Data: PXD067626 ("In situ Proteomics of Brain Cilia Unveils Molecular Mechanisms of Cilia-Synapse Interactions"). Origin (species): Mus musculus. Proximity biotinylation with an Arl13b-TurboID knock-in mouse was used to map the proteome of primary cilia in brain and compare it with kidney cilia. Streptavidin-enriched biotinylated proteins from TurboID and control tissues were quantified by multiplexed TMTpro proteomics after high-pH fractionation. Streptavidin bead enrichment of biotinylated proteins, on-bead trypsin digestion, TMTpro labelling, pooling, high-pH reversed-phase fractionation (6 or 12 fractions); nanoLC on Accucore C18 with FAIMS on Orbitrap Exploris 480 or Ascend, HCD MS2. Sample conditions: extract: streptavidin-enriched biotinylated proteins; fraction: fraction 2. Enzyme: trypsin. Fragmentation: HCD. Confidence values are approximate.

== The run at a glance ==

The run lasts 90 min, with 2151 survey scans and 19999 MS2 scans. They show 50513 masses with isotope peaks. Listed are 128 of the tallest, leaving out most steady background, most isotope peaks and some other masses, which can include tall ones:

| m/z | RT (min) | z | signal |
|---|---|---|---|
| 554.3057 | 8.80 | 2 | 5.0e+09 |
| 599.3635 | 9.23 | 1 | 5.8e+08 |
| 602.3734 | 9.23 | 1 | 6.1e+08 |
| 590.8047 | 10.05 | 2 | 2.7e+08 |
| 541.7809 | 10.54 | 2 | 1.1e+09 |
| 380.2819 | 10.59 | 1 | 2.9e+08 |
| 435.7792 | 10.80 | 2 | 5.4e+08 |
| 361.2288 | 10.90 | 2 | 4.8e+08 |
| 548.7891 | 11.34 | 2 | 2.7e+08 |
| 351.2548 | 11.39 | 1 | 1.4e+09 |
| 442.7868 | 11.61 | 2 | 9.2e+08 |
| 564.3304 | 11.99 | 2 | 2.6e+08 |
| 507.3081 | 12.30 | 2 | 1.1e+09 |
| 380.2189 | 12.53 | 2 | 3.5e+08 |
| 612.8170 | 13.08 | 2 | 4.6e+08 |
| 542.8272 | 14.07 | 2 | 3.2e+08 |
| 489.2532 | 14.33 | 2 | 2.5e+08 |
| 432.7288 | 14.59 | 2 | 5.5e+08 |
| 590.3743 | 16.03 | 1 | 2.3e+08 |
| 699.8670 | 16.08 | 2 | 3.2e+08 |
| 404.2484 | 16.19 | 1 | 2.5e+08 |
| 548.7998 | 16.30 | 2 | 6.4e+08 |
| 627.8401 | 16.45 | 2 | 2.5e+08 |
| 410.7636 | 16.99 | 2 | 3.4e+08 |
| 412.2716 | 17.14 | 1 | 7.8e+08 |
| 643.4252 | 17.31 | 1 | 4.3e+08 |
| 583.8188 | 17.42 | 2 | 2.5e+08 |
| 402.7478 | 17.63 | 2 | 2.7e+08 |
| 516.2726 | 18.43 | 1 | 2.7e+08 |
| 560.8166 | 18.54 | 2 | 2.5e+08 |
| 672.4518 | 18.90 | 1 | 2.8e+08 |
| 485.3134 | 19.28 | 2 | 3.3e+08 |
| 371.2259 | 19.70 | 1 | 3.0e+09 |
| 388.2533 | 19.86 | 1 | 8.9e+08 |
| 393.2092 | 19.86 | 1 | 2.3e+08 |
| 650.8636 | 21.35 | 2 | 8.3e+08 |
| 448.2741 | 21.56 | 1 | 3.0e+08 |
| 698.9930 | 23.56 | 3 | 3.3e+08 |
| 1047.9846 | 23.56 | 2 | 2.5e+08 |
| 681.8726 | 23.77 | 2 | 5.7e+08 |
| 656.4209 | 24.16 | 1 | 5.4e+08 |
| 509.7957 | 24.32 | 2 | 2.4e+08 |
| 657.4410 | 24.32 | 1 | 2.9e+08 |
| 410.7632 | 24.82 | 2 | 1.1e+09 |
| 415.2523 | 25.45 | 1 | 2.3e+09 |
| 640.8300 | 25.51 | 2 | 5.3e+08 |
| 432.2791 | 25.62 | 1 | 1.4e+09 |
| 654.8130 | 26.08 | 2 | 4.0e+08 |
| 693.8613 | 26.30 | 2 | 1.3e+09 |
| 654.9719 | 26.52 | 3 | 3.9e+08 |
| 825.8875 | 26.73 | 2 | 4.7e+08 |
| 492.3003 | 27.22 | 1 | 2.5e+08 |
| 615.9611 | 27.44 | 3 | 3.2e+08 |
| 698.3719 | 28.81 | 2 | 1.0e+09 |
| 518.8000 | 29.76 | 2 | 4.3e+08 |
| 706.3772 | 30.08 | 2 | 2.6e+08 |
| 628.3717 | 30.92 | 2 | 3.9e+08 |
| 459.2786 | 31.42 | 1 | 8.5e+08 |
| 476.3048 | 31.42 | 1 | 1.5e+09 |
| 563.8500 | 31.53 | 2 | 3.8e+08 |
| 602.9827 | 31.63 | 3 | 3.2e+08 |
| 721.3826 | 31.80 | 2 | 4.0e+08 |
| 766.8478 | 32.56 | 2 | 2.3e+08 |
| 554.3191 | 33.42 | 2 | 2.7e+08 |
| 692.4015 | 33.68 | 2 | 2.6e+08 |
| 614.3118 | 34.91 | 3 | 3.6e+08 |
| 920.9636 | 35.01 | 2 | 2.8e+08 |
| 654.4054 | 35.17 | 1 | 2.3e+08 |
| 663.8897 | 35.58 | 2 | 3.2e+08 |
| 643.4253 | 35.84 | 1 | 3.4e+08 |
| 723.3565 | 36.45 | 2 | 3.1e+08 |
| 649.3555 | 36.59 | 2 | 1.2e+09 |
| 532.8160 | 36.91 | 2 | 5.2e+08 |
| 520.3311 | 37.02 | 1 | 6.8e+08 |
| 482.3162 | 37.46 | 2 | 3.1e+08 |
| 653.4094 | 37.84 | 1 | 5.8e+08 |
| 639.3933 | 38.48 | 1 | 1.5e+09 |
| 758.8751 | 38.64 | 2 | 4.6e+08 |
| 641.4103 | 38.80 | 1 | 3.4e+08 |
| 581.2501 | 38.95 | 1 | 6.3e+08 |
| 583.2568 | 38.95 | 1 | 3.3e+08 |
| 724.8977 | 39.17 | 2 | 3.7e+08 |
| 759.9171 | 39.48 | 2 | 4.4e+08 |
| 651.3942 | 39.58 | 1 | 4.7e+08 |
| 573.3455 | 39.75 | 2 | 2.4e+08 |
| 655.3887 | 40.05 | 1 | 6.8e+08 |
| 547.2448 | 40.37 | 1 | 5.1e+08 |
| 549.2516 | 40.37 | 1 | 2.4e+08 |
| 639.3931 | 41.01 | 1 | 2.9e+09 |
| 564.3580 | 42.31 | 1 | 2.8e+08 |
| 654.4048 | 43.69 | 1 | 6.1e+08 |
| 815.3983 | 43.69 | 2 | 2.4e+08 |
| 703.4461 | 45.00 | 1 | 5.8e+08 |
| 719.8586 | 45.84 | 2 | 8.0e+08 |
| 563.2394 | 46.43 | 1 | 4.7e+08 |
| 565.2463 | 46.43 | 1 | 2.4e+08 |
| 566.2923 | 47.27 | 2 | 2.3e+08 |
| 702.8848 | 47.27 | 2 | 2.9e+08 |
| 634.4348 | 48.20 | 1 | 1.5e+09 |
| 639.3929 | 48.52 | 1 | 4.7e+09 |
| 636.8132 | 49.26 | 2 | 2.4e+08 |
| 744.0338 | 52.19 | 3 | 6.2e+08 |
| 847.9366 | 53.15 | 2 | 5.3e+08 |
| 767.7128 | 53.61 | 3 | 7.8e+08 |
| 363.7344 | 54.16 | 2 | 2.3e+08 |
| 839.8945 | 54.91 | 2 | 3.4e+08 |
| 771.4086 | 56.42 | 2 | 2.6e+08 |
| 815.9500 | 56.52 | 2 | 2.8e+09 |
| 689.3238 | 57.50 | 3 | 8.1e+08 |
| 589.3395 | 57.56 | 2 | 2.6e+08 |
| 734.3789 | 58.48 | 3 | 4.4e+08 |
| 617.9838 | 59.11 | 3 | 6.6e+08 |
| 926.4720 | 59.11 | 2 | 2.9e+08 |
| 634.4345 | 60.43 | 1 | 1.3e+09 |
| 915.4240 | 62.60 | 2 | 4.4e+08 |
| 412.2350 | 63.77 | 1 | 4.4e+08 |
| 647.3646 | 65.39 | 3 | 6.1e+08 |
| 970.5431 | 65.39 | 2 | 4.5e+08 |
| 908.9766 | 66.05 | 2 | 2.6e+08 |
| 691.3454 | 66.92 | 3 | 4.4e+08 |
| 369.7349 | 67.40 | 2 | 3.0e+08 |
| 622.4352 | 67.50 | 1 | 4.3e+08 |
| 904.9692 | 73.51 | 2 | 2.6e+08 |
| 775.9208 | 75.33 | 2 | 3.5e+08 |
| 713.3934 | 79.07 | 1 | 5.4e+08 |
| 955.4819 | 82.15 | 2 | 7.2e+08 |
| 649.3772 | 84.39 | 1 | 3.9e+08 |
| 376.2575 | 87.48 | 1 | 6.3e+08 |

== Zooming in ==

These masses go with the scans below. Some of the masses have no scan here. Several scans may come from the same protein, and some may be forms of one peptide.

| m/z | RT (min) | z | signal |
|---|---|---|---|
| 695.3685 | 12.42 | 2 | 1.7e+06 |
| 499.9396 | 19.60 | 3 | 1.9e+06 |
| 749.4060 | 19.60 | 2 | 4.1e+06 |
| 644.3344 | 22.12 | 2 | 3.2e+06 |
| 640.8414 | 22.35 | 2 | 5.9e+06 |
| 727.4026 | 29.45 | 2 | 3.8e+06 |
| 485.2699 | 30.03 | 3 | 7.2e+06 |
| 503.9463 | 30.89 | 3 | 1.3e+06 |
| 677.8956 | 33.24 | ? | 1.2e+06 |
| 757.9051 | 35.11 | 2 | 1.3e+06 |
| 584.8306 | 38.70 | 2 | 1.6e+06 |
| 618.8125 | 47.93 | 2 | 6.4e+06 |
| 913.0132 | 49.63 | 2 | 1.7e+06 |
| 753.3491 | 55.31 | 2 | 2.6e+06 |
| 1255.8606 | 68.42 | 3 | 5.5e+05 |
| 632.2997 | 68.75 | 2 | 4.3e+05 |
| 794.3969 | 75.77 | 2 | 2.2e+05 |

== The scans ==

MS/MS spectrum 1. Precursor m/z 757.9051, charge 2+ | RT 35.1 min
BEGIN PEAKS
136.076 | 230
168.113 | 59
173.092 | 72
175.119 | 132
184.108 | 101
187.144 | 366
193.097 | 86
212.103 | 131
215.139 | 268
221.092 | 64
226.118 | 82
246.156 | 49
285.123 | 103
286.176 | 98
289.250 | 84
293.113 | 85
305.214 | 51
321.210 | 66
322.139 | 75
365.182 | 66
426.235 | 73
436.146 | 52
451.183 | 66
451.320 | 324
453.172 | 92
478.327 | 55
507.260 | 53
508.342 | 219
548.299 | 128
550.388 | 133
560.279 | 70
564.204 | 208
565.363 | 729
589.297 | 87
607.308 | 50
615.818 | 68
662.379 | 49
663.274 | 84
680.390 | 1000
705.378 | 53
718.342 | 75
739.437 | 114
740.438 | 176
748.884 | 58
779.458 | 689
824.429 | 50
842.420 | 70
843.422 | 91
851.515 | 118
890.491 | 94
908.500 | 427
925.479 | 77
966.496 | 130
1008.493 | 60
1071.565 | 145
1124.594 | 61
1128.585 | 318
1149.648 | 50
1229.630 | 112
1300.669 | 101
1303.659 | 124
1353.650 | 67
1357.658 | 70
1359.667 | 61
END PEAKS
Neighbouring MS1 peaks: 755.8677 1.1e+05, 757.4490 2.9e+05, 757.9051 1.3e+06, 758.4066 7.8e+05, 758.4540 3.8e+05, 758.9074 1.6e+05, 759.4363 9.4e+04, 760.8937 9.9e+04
Rank 1: TLATGYEVDGGK[TMTpro] [99%]
Annotation: 451.320 [y1], 508.342 [y2], 565.363 [y3], 680.390 [y4], 779.458 [y5], 908.500 [y6], 1071.565 [y7], 1128.585 [y8], 1229.630 [y9], 1300.669 [y10], 215.139 [b2], 286.176 [b3], 607.308 [b6], 662.379 [y4-H2O], 890.491 [y6-H2O], 426.235 [b5-H2O], 589.297 [b6-H2O], 718.342 [b7-H2O], 187.144 [a2], 173.092 [internal AT], 193.097 [internal GY-CO], 221.092 [internal GY], 293.113 [internal YE], 322.139 [internal TGY], 451.183 [internal TGYE], 136.076 [imm(Y)], 305.214 [cleaved tag]

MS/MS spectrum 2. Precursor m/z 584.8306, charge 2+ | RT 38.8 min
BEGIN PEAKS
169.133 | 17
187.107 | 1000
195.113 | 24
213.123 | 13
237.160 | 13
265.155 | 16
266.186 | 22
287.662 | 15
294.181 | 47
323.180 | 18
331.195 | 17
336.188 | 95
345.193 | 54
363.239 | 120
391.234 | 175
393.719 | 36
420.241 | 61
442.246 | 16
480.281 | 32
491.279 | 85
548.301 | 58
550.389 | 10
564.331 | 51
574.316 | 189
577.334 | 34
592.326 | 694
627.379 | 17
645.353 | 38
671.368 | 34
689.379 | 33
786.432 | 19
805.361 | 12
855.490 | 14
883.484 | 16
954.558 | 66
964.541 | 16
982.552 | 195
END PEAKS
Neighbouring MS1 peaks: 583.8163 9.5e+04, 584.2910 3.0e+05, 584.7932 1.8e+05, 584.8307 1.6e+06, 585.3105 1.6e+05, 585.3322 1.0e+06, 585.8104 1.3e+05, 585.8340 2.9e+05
Rank 1: [TMTpro]-DATPPPVPA [99%]
Annotation: 187.107 [y2], 480.281 [y5], 577.334 [y6], 420.241 [b1], 491.279 [b2], 592.326 [b3], 689.379 [b4], 786.432 [b5], 883.484 [b6], 982.552 [b7], 574.316 [b3-H2O], 671.368 [b4-H2O], 964.541 [b7-H2O], 564.331 [a3], 855.490 [a6], 954.558 [a7], 195.113 [internal PP], 294.181 [internal PPV], 391.234 [internal PPPV]

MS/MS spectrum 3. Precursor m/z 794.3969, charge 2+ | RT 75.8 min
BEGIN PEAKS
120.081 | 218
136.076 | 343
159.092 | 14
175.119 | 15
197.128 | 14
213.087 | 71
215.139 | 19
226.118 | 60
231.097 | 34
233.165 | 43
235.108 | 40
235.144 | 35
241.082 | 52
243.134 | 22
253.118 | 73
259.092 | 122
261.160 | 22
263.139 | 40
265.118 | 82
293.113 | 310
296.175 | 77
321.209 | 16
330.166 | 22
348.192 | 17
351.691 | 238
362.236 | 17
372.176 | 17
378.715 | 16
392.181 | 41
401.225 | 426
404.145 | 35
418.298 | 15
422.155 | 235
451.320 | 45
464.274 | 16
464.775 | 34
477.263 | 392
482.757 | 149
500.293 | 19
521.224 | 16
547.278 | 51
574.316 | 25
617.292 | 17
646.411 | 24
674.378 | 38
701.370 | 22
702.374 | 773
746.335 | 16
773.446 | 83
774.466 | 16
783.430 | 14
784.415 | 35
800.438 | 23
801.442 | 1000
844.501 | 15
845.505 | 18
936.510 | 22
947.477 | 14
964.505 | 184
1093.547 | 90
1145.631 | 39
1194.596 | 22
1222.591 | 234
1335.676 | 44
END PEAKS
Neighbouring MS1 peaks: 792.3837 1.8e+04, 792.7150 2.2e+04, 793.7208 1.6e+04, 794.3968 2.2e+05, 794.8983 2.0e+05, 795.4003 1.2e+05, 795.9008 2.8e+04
Rank 1: [TMTpro]-GDPQVYEELFS [99%]
Annotation: 253.118 [y2], 362.236 [b1], 477.263 [b2], 574.316 [b3], 702.374 [b4], 801.442 [b5], 964.505 [b6], 1093.547 [b7], 1222.591 [b8], 1335.676 [b9], 235.108 [y2-H2O], 348.192 [y3-H2O], 783.430 [b5-H2O], 784.415 [b5-NH3], 947.477 [b6-NH3], 674.378 [a4], 773.446 [a5], 936.510 [a6], 1194.596 [a8], 213.087 [internal DP], 215.139 [internal EL-CO], 226.118 [internal PQ], 231.097 [internal EE-CO], 233.165 [internal LF-CO], 235.144 [internal VY-CO], 241.082 [internal EE-H2O], 243.134 [internal EL], 259.092 [internal EE], 261.160 [internal LF], 263.139 [internal VY], 265.118 [internal YE-CO], 293.113 [internal YE], 372.176 [internal EEL], 392.181 [internal VYE], 404.145 [internal YEE-H2O], 422.155 [internal YEE], 521.224 [internal VYEE], 617.292 [internal PQVYE], 746.335 [internal PQVYEE], 120.081 [imm(F)], 136.076 [imm(Y)]

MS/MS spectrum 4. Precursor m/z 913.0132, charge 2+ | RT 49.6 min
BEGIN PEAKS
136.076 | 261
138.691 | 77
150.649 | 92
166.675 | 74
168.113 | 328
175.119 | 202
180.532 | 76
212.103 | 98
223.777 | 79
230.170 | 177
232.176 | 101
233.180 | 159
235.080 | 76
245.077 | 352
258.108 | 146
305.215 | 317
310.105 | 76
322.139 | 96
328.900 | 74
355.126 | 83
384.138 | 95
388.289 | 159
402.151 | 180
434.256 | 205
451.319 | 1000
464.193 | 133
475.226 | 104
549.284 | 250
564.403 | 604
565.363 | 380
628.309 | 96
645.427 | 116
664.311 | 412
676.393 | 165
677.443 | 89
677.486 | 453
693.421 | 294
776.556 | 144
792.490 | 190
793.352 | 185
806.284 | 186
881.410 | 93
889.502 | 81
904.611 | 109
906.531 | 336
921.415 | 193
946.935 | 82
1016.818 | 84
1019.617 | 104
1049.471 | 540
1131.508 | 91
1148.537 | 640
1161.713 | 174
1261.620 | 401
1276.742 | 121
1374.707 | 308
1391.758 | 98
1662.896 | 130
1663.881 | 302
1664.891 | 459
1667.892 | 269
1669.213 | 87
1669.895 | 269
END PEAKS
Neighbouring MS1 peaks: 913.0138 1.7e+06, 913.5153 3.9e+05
Rank 1: [TMTpro]-EDDEQQVIIK[TMTpro] [99%]
Annotation: 451.319 [y1], 564.403 [y2], 677.486 [y3], 776.556 [y4], 904.611 [y5], 1161.713 [y7], 1276.742 [y8], 1391.758 [y9], 434.256 [b1], 549.284 [b2], 664.311 [b3], 793.352 [b4], 921.415 [b5], 1049.471 [b6], 1148.537 [b7], 1261.620 [b8], 1374.707 [b9], 1131.508 [b7-NH3], 245.077 [internal DE], 258.108 [internal EQ], 305.215 [cleaved tag]

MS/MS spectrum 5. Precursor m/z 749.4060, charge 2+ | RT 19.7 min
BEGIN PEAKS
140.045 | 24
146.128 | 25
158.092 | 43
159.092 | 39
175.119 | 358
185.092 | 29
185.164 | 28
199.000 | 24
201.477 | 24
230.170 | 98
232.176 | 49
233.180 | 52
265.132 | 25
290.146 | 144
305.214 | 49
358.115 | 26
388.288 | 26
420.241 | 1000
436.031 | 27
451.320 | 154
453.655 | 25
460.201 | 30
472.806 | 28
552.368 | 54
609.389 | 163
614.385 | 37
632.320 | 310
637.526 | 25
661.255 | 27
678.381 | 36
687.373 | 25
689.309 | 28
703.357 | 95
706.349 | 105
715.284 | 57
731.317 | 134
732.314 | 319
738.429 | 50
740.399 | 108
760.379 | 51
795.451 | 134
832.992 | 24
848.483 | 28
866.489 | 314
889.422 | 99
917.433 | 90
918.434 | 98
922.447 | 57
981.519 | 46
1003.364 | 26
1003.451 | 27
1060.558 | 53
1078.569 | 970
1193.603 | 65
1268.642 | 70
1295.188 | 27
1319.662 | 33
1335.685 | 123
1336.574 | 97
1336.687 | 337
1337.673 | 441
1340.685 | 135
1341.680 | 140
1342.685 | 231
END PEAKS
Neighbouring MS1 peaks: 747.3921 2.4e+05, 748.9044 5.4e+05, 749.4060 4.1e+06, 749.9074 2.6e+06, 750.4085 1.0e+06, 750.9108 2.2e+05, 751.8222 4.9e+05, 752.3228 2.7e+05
Rank 1: [TMTpro]-DPDAGEGTK[TMTpro] [99%]
Annotation: 451.320 [y1], 552.368 [y2], 609.389 [y3], 738.429 [y4], 795.451 [y5], 866.489 [y6], 981.519 [y7], 1078.569 [y8], 420.241 [b1], 632.320 [b3], 703.357 [b4], 760.379 [b5], 889.422 [b6], 848.483 [y6-H2O], 1060.558 [y8-H2O], 740.399 [precursor-H2O^2+], 305.214 [cleaved tag]

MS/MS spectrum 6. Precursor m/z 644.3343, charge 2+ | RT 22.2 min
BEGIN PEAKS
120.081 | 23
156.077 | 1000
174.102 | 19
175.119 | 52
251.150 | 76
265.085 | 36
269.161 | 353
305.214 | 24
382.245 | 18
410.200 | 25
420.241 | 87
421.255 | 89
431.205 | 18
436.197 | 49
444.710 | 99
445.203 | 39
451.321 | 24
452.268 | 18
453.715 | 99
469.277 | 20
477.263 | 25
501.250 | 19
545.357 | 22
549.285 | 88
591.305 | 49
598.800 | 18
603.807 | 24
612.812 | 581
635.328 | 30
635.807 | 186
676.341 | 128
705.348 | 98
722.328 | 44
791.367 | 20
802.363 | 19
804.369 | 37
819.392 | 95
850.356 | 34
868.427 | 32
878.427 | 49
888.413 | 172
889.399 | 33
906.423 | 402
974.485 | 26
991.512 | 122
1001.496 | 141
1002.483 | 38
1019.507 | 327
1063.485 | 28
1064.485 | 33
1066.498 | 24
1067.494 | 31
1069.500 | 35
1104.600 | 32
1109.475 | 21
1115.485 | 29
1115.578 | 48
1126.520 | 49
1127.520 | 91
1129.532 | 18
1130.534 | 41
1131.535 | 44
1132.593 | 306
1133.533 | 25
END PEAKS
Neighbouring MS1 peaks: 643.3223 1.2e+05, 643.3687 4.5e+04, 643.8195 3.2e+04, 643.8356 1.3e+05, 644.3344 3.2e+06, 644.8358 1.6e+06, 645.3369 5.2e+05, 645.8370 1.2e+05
Rank 1: [TMTpro]-DGNNNSILH [99%]
Annotation: 156.077 [y1], 269.161 [y2], 382.245 [y3], 469.277 [y4], 868.427 [y8], 420.241 [b1], 477.263 [b2], 591.305 [b3], 705.348 [b4], 819.392 [b5], 906.423 [b6], 1019.507 [b7], 1132.593 [b8], 251.150 [y2-H2O], 802.363 [b5-NH3], 888.413 [b6-H2O], 889.399 [b6-NH3], 1001.496 [b7-H2O], 1002.483 [b7-NH3], 878.427 [a6], 991.512 [a7], 1104.600 [a8], 635.328 [precursor-H2O^2+], 305.214 [cleaved tag]

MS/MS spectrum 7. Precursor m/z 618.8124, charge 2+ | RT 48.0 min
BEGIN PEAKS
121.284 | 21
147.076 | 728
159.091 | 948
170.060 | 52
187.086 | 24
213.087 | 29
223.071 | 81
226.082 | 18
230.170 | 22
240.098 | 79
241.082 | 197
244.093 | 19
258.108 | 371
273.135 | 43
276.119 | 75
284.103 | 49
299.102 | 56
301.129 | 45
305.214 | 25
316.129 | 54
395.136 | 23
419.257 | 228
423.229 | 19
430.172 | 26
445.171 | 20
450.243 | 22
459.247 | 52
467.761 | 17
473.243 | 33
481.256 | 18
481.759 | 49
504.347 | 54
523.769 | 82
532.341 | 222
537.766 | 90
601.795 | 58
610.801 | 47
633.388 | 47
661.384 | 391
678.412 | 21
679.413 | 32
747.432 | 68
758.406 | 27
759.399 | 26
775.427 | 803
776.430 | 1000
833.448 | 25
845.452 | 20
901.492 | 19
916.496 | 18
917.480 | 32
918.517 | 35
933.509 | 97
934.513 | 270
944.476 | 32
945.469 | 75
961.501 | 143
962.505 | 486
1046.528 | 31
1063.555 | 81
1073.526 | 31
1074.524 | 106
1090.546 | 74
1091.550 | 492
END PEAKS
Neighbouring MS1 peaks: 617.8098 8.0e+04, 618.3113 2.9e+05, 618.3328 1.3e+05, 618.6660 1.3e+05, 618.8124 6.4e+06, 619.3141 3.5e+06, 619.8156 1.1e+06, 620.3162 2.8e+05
Rank 1: [TMTpro]-NLENWEQ [99%]
Annotation: 147.076 [y1], 276.119 [y2], 419.257 [b1], 532.341 [b2], 661.384 [b3], 775.427 [b4], 961.501 [b5], 1090.546 [b6], 258.108 [y2-H2O], 445.171 [y3-NH3], 758.406 [b4-NH3], 944.476 [b5-NH3], 1073.526 [b6-NH3], 504.347 [a2], 633.388 [a3], 747.432 [a4], 933.509 [a5], 226.082 [internal EN-H2O], 244.093 [internal EN], 273.135 [internal NW-CO], 301.129 [internal NW], 316.129 [internal WE], 430.172 [internal ENW], 159.091 [imm(W)], 305.214 [cleaved tag]

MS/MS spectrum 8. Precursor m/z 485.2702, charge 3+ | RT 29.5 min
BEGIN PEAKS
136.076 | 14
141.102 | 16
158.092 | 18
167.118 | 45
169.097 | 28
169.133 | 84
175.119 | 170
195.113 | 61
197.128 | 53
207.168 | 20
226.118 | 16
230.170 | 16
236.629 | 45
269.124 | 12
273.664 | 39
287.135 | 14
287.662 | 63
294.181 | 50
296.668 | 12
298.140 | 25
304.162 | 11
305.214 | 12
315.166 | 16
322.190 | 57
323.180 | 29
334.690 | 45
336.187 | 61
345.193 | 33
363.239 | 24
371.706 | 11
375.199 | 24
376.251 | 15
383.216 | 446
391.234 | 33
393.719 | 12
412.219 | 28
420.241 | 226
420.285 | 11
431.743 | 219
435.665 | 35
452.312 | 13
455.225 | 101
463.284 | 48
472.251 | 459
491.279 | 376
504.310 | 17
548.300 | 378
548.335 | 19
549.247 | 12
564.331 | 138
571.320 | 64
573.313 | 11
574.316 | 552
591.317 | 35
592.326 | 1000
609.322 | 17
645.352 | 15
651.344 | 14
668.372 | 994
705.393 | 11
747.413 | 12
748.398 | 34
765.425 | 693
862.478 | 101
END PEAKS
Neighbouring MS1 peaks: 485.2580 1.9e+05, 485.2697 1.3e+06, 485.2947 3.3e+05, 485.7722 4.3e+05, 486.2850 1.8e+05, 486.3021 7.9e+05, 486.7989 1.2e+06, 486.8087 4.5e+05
Against scan 2, this peptide measures about 285.14 Da heavier. Recurring here: scan 2's b1, b2 and b3. Shifted by that mass: scan 2's y2 to 472.251 (y4 here), y5 to 765.425 (y7 here), y6 to 862.478 (y8 here).
Rank 1: [TMTpro]-DATPPPVPAER [99%]
Annotation: 175.119 [y1], 304.162 [y2], 375.199 [y3], 472.251 [y4], 236.629 [y4^2+], 571.320 [y5], 668.372 [y6], 334.690 [y6^2+], 765.425 [y7], 383.216 [y7^2+], 862.478 [y8], 431.743 [y8^2+], 420.241 [b1], 491.279 [b2], 592.326 [b3], 158.092 [y1-NH3], 287.135 [y2-NH3], 455.225 [y4-NH3], 651.344 [y6-NH3], 747.413 [y7-H2O], 748.398 [y7-NH3], 574.316 [b3-H2O], 463.284 [a2], 564.331 [a3], 141.102 [internal PA-CO], 167.118 [internal PP-CO], 169.097 [internal PA], 169.133 [internal PV-CO], 195.113 [internal PP], 197.128 [internal PV], 294.181 [internal PPV], 298.140 [internal PAE], 391.234 [internal PPPV], 591.317 [internal PPVPAE], 305.214 [cleaved tag]

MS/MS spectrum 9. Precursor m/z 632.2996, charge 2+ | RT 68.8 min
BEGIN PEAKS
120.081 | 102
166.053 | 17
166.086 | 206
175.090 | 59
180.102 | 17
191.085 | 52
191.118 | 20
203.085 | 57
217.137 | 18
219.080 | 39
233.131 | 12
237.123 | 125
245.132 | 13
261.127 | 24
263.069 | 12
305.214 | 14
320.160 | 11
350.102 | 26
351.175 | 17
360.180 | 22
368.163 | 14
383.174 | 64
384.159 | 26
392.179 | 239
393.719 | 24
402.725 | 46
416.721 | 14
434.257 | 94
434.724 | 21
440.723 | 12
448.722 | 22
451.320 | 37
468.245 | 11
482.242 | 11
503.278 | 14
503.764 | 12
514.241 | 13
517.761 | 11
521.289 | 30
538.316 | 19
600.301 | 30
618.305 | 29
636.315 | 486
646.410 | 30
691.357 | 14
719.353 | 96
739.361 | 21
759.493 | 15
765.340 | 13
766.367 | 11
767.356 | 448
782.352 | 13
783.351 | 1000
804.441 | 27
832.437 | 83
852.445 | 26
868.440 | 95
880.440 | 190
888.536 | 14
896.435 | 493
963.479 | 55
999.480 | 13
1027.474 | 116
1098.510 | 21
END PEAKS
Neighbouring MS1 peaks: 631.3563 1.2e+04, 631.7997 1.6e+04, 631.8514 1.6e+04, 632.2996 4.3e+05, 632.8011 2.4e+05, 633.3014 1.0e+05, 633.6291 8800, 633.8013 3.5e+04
Rank 1: [TMTpro]-ESDM[Oxidation]IMAF [98%]
Annotation: 166.086 [y1], 237.123 [y2], 368.163 [y3], 434.257 [b1], 521.289 [b2], 636.315 [b3], 783.351 [b4], 896.435 [b5], 1027.474 [b6], 1098.510 [b7], 503.278 [b2-H2O], 618.305 [b3-H2O], 719.353 [b4-CH4SO], 765.340 [b4-H2O], 832.437 [b5-CH4SO], 963.479 [b6-CH4SO], 868.440 [a5], 999.480 [a6], 600.301 [precursor-CH4SO^2+], 175.090 [internal MA-CO], 203.085 [internal MA], 217.137 [internal IM-CO], 233.131 [internal M[Oxidation]I-CO], 245.132 [internal IM], 261.127 [internal M[Oxidation]I], 263.069 [internal DM[Oxidation]], 350.102 [internal SDM[Oxidation]], 120.081 [imm(F)], 305.214 [cleaved tag]

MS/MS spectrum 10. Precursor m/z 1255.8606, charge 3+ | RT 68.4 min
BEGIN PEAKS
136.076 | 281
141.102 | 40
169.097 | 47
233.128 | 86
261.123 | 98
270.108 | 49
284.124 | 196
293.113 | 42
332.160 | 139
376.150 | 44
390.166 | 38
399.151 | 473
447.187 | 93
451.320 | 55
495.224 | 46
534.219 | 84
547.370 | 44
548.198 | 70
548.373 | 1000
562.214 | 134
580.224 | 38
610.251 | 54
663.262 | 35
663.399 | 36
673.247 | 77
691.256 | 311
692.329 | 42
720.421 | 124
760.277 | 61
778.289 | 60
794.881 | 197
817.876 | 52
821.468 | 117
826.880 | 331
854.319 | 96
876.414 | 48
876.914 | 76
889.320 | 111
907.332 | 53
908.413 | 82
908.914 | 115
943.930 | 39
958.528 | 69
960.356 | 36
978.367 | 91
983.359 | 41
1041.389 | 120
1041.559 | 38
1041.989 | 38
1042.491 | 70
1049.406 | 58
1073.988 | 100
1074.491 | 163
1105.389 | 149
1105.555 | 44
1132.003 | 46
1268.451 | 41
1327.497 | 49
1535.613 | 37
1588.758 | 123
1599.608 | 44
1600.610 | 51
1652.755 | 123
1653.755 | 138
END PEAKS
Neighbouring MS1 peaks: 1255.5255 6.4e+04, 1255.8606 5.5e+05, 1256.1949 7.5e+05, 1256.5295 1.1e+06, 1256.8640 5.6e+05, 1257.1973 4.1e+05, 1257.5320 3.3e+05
Rank 1: [Acetyl]-SYPADDYESEAAYDPYAYPGDYDM[Oxidation]HTGDPK[TMTpro] [99%]
Annotation: 451.320 [y1], 548.373 [y2], 663.399 [y3], 720.421 [y4], 821.468 [y5], 958.528 [y6], 1105.555 [y7], 692.329 [y9^2+], 1652.755 [y12], 826.880 [y12^2+], 908.413 [y13^2+], 943.930 [y14^2+], 1073.988 [y16^2+], 293.113 [b2], 390.166 [b3], 691.256 [b6], 854.319 [b7], 983.359 [b8], 1041.559 [y7-CH4SO], 1588.758 [y12-CH4SO], 794.881 [y12-CH4SO^2+], 817.876 [y12-H2O^2+], 876.414 [y13-CH4SO^2+], 1041.989 [y16-CH4SO^2+], 673.247 [b6-H2O], 1600.610 [b28-H2O^2+], 663.262 [a6], 141.102 [internal PA-CO], 169.097 [internal PA], 233.128 [internal YP-CO], 261.123 [internal YP], 270.108 [internal PGD], 284.124 [internal PAD], 332.160 [internal YPA], 376.150 [internal YDP], 399.151 [internal PADD], 447.187 [internal YPAD], 495.224 [internal PYAY], 548.198 [internal PGDYD], 562.214 [internal PADDY], 136.076 [imm(Y)], 876.914 [y13-CH4SO^2+ isotope], 908.914 [y13^2+ isotope], 1042.491 [y16-CH4SO^2+ isotope], 1074.491 [y16^2+ isotope], 1653.755 [y12 isotope]

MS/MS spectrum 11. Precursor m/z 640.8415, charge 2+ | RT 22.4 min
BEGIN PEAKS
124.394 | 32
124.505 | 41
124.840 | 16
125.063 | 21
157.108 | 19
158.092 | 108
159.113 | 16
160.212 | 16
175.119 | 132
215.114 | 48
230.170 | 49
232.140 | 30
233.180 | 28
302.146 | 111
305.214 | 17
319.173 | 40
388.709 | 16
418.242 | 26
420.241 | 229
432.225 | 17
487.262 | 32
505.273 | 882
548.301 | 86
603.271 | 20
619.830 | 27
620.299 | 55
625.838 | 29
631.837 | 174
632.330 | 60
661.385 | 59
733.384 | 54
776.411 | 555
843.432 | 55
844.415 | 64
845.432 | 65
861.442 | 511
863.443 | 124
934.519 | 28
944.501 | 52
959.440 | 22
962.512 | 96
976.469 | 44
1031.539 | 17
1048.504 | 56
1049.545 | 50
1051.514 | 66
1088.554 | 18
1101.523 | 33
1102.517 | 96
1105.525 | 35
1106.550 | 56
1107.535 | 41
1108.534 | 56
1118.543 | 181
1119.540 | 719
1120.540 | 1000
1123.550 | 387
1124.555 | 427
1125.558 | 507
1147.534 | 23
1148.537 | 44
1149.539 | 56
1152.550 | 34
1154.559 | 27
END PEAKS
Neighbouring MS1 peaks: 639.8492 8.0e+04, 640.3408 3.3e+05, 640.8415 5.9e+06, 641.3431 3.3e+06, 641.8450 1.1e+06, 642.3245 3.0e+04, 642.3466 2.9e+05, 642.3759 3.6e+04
Rank 1: [TMTpro]-DQLDSVSGR [99%]
Annotation: 175.119 [y1], 232.140 [y2], 319.173 [y3], 418.242 [y4], 505.273 [y5], 620.299 [y6], 733.384 [y7], 861.442 [y8], 420.241 [b1], 548.301 [b2], 661.385 [b3], 776.411 [b4], 863.443 [b5], 962.512 [b6], 1049.545 [b7], 157.108 [y1-H2O], 158.092 [y1-NH3], 215.114 [y2-NH3], 302.146 [y3-NH3], 487.262 [y5-H2O], 603.271 [y6-NH3], 843.432 [y8-H2O], 844.415 [y8-NH3], 845.432 [b5-H2O], 944.501 [b6-H2O], 1031.539 [b7-H2O], 1088.554 [b8-H2O], 934.519 [a6], 631.837 [precursor-H2O^2+], 632.330 [precursor-NH3^2+], 305.214 [cleaved tag]

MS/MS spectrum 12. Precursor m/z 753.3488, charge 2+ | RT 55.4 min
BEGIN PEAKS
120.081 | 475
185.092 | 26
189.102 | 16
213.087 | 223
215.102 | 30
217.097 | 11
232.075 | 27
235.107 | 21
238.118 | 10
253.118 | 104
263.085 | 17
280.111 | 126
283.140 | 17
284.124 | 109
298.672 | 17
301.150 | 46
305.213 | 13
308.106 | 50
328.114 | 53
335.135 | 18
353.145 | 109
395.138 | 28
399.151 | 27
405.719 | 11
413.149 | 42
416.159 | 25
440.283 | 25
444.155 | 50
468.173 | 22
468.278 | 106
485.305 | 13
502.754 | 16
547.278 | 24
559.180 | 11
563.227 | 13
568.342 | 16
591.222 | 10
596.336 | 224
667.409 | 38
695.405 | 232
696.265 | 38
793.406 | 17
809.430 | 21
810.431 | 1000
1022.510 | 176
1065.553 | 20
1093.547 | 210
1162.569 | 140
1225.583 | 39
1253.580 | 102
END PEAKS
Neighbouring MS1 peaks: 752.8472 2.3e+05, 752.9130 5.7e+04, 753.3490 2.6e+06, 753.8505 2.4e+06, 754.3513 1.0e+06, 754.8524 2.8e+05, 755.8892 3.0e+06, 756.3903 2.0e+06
Rank 1: [TMTpro]-YQVDPDAC[Carbamidomethyl]FS [99%]
Annotation: 253.118 [y2], 413.149 [y3], 696.265 [y6], 468.278 [b1], 596.336 [b2], 695.405 [b3], 810.431 [b4], 1022.510 [b6], 1093.547 [b7], 1253.580 [b8], 235.107 [y2-H2O], 395.138 [y3-H2O], 793.406 [b4-NH3], 440.283 [a1], 568.342 [a2], 667.409 [a3], 1065.553 [a7], 1225.583 [a8], 185.092 [internal DP-CO], 213.087 [internal DP], 215.102 [internal VD], 232.075 [internal AC[Carbamidomethyl]], 280.111 [internal C[Carbamidomethyl]F-CO], 284.124 [internal PDA], 308.106 [internal C[Carbamidomethyl]F], 328.114 [internal DPD], 399.151 [internal DPDA], 444.155 [internal PDAC[Carbamidomethyl]], 591.222 [internal PDAC[Carbamidomethyl]F], 120.081 [imm(F)], 305.213 [cleaved tag]

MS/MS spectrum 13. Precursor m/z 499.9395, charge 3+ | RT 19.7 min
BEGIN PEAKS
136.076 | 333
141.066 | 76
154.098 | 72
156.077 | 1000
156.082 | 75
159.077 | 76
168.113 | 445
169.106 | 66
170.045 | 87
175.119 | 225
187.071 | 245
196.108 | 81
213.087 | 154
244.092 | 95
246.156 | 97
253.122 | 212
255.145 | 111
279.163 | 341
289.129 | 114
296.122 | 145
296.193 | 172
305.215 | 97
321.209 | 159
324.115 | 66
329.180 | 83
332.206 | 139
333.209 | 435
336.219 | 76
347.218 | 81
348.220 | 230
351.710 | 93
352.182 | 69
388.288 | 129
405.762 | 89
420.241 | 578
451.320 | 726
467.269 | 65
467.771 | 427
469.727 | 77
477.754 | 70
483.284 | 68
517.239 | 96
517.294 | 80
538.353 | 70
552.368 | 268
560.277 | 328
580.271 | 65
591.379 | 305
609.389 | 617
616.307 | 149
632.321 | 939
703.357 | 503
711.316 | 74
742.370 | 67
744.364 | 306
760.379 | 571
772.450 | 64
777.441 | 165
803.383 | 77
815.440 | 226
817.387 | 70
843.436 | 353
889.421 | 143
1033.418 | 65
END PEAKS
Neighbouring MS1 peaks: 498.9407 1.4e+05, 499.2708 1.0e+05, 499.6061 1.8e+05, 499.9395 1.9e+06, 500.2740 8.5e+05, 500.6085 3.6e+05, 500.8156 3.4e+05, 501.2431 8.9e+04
The same neutral mass as scan 5, at another charge and at about the same time. Shared peaks include scan 5's b1, b3, b4, b5, b6, y1, y2 and y3.
Rank 1: [TMTpro]-DPDAGEGTK[TMTpro] [99%]
Annotation: 451.320 [y1], 552.368 [y2], 609.389 [y3], 420.241 [b1], 517.294 [b2], 632.321 [b3], 703.357 [b4], 760.379 [b5], 889.421 [b6], 591.379 [y3-H2O], 296.193 [y3-H2O^2+], 777.441 [y5-H2O], 742.370 [b5-H2O], 244.092 [internal DAG], 305.215 [cleaved tag]

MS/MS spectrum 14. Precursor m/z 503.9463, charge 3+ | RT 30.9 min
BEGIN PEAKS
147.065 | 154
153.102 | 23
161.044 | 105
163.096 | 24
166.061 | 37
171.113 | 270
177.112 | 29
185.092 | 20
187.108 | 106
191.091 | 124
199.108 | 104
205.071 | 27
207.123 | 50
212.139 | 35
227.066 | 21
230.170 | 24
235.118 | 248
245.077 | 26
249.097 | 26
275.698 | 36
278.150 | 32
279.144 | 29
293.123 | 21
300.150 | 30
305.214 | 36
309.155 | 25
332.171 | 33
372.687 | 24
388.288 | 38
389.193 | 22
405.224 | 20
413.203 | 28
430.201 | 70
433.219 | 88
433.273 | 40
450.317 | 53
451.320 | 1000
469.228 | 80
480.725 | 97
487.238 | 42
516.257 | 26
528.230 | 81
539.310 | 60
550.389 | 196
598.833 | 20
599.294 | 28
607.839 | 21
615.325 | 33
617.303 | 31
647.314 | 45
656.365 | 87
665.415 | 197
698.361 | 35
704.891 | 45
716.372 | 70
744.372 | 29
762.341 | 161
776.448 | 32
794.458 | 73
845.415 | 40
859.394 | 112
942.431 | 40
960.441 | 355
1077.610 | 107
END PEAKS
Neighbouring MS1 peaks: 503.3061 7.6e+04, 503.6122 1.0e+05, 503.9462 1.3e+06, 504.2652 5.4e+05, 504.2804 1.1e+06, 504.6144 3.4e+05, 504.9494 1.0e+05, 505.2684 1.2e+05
Rank 1: TPPHPSVEDVK[TMTpro] [99%]
Annotation: 451.320 [y1], 550.389 [y2], 275.698 [y2^2+], 665.415 [y3], 794.458 [y4], 1077.610 [y7], 539.310 [y7^2+], 607.839 [y8^2+], 656.365 [y9^2+], 704.891 [y10^2+], 199.108 [b2], 433.219 [b4], 617.303 [b6], 309.155 [b6^2+], 716.372 [b7], 845.415 [b8], 960.441 [b9], 480.725 [b9^2+], 776.448 [y4-H2O], 598.833 [y8-H2O^2+], 278.150 [b3-H2O], 599.294 [b6-H2O], 300.150 [b6-H2O^2+], 698.361 [b7-H2O], 942.431 [b9-H2O], 171.113 [a2], 405.224 [a4], 185.092 [internal PS], 187.108 [internal SV], 207.123 [internal PH-CO], 227.066 [internal ED-H2O], 235.118 [internal PH], 245.077 [internal ED], 332.171 [internal PPH], 413.203 [internal PSVE], 516.257 [internal PPHPS], 528.230 [internal PSVED], 615.325 [internal PPHPSV], 647.314 [internal PHPSVE], 305.214 [cleaved tag]

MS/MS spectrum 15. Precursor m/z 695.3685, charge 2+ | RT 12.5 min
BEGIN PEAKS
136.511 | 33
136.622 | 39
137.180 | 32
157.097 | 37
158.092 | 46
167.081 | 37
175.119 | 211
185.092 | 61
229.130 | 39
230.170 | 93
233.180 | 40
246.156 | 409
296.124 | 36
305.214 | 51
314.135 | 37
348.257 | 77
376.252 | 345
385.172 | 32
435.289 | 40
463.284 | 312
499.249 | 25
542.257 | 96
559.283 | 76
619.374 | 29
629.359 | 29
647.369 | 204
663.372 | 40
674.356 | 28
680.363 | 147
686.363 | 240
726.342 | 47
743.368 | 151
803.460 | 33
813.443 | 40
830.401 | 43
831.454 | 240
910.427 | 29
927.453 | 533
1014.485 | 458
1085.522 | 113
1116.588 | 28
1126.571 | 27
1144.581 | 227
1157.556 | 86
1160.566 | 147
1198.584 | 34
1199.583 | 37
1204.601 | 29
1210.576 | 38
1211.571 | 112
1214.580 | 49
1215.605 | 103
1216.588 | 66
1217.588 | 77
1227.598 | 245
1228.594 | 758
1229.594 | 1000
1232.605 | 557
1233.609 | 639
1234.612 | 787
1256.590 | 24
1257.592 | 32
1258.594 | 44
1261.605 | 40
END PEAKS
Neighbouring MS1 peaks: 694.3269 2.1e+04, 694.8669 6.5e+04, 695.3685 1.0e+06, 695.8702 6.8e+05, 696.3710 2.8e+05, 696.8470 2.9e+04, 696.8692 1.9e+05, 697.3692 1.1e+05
Rank 1: [TMTpro]-ASPSPSPSEAR [99%]
Annotation: 175.119 [y1], 246.156 [y2], 559.283 [y5], 743.368 [y7], 830.401 [y8], 927.453 [y9], 1014.485 [y10], 376.252 [b1], 463.284 [b2], 647.369 [b4], 831.454 [b6], 1144.581 [b9], 158.092 [y1-NH3], 229.130 [y2-NH3], 542.257 [y5-NH3], 726.342 [y7-NH3], 910.427 [y9-NH3], 629.359 [b4-H2O], 813.443 [b6-H2O], 1126.571 [b9-H2O], 348.257 [a1], 435.289 [a2], 619.374 [a4], 803.460 [a6], 1116.588 [a9], 686.363 [precursor-H2O^2+], 157.097 [internal SP-CO], 167.081 [internal SP-H2O], 185.092 [internal SP], 296.124 [internal PSE-H2O], 314.135 [internal PSE], 385.172 [internal PSEA], 305.214 [cleaved tag]

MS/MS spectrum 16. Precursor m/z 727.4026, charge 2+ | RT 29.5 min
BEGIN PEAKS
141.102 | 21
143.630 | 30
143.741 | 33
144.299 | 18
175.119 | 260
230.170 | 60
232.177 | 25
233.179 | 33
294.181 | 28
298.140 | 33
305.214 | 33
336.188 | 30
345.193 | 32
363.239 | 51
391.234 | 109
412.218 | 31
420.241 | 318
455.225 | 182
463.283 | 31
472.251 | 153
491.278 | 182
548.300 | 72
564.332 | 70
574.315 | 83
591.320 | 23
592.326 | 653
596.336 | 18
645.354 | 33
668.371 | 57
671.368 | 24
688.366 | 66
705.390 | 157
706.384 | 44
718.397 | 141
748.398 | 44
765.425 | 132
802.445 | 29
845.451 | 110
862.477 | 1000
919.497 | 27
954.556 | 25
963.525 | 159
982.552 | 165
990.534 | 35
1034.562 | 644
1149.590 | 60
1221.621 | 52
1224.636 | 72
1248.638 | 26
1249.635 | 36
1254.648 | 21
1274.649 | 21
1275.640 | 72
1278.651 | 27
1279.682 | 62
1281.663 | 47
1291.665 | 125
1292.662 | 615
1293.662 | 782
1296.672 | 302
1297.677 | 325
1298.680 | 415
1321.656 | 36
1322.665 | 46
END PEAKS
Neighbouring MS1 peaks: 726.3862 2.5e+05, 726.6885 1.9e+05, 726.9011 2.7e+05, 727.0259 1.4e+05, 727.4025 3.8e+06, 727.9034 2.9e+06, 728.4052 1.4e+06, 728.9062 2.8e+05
Same neutral mass as scan 8, at another charge and at about the same time. Recurring here: scan 8's b1, b2, b3, y1, y4, y6, y7 and y8.
Rank 1: [TMTpro]-DATPPPVPAER [99%]
Annotation: 175.119 [y1], 472.251 [y4], 668.371 [y6], 765.425 [y7], 862.477 [y8], 963.525 [y9], 1034.562 [y10], 420.241 [b1], 491.278 [b2], 592.326 [b3], 982.552 [b7], 1279.682 [b10], 455.225 [y4-NH3], 748.398 [y7-NH3], 845.451 [y8-NH3], 574.315 [b3-H2O], 671.368 [b4-H2O], 463.283 [a2], 564.332 [a3], 954.556 [a7], 718.397 [precursor-H2O^2+], 294.181 [internal PPV], 298.140 [internal PAE], 391.234 [internal PPPV], 305.214 [cleaved tag]

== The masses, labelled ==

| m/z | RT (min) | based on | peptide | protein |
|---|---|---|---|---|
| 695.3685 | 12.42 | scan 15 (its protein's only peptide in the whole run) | [TMTpro]-ASPSPSPSEAR | Prrt2 (rests on one peptide) |
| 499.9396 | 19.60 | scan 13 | [TMTpro]-DPDAGEGTK[TMTpro] | Dmxl2 |
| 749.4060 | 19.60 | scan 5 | [TMTpro]-DPDAGEGTK[TMTpro] | Dmxl2 |
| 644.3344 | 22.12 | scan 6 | [TMTpro]-DGNNNSILH | Dmxl2 |
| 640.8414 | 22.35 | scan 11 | [TMTpro]-DQLDSVSGR | Dmxl2 |
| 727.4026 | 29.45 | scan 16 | [TMTpro]-DATPPPVPAER | Dmxl2 |
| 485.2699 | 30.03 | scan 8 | [TMTpro]-DATPPPVPAER | Dmxl2 |
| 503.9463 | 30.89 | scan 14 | TPPHPSVEDVK[TMTpro] | Dmxl2 |
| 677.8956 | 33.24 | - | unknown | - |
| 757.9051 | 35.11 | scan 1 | TLATGYEVDGGK[TMTpro] | Dmxl2 |
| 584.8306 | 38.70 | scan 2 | [TMTpro]-DATPPPVPA | Dmxl2 |
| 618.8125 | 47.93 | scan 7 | [TMTpro]-NLENWEQ | Dmxl2 |
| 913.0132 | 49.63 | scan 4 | [TMTpro]-EDDEQQVIIK[TMTpro] | Dmxl2 |
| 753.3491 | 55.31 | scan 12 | [TMTpro]-YQVDPDAC[Carbamidomethyl]FS | Vdac1 |
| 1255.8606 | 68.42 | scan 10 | [Acetyl]-SYPADDYESEAAYDPYAYPGDYDM[Oxidation]HTGDPK[TMTpro] | Eif3l |
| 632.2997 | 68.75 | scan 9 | [TMTpro]-ESDM[Oxidation]IMAF | Dmxl2 |
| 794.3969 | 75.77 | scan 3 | [TMTpro]-GDPQVYEELFS | Eif3l |

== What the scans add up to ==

- Scans 1, 2, 4, 5, 6, 7, 8, 9, 11, 13, 14 and 16: 10 peptides of DmX-like protein 2 (Dmxl2, Q8BPN8). These scans cover residues 901-909, 1383-1391, 1821-1830, 1921-1929, 2052-2063, 2237-2247, 2427-2437, 2545-2551 and 2655-2662 of its 3032 residues.
- Scans 3 and 10: 2 peptides of Eukaryotic translation initiation factor 3 subunit L (Eif3l, Q8QZY1). These scans cover residues 2-31 and 404-414 of its 564 residues.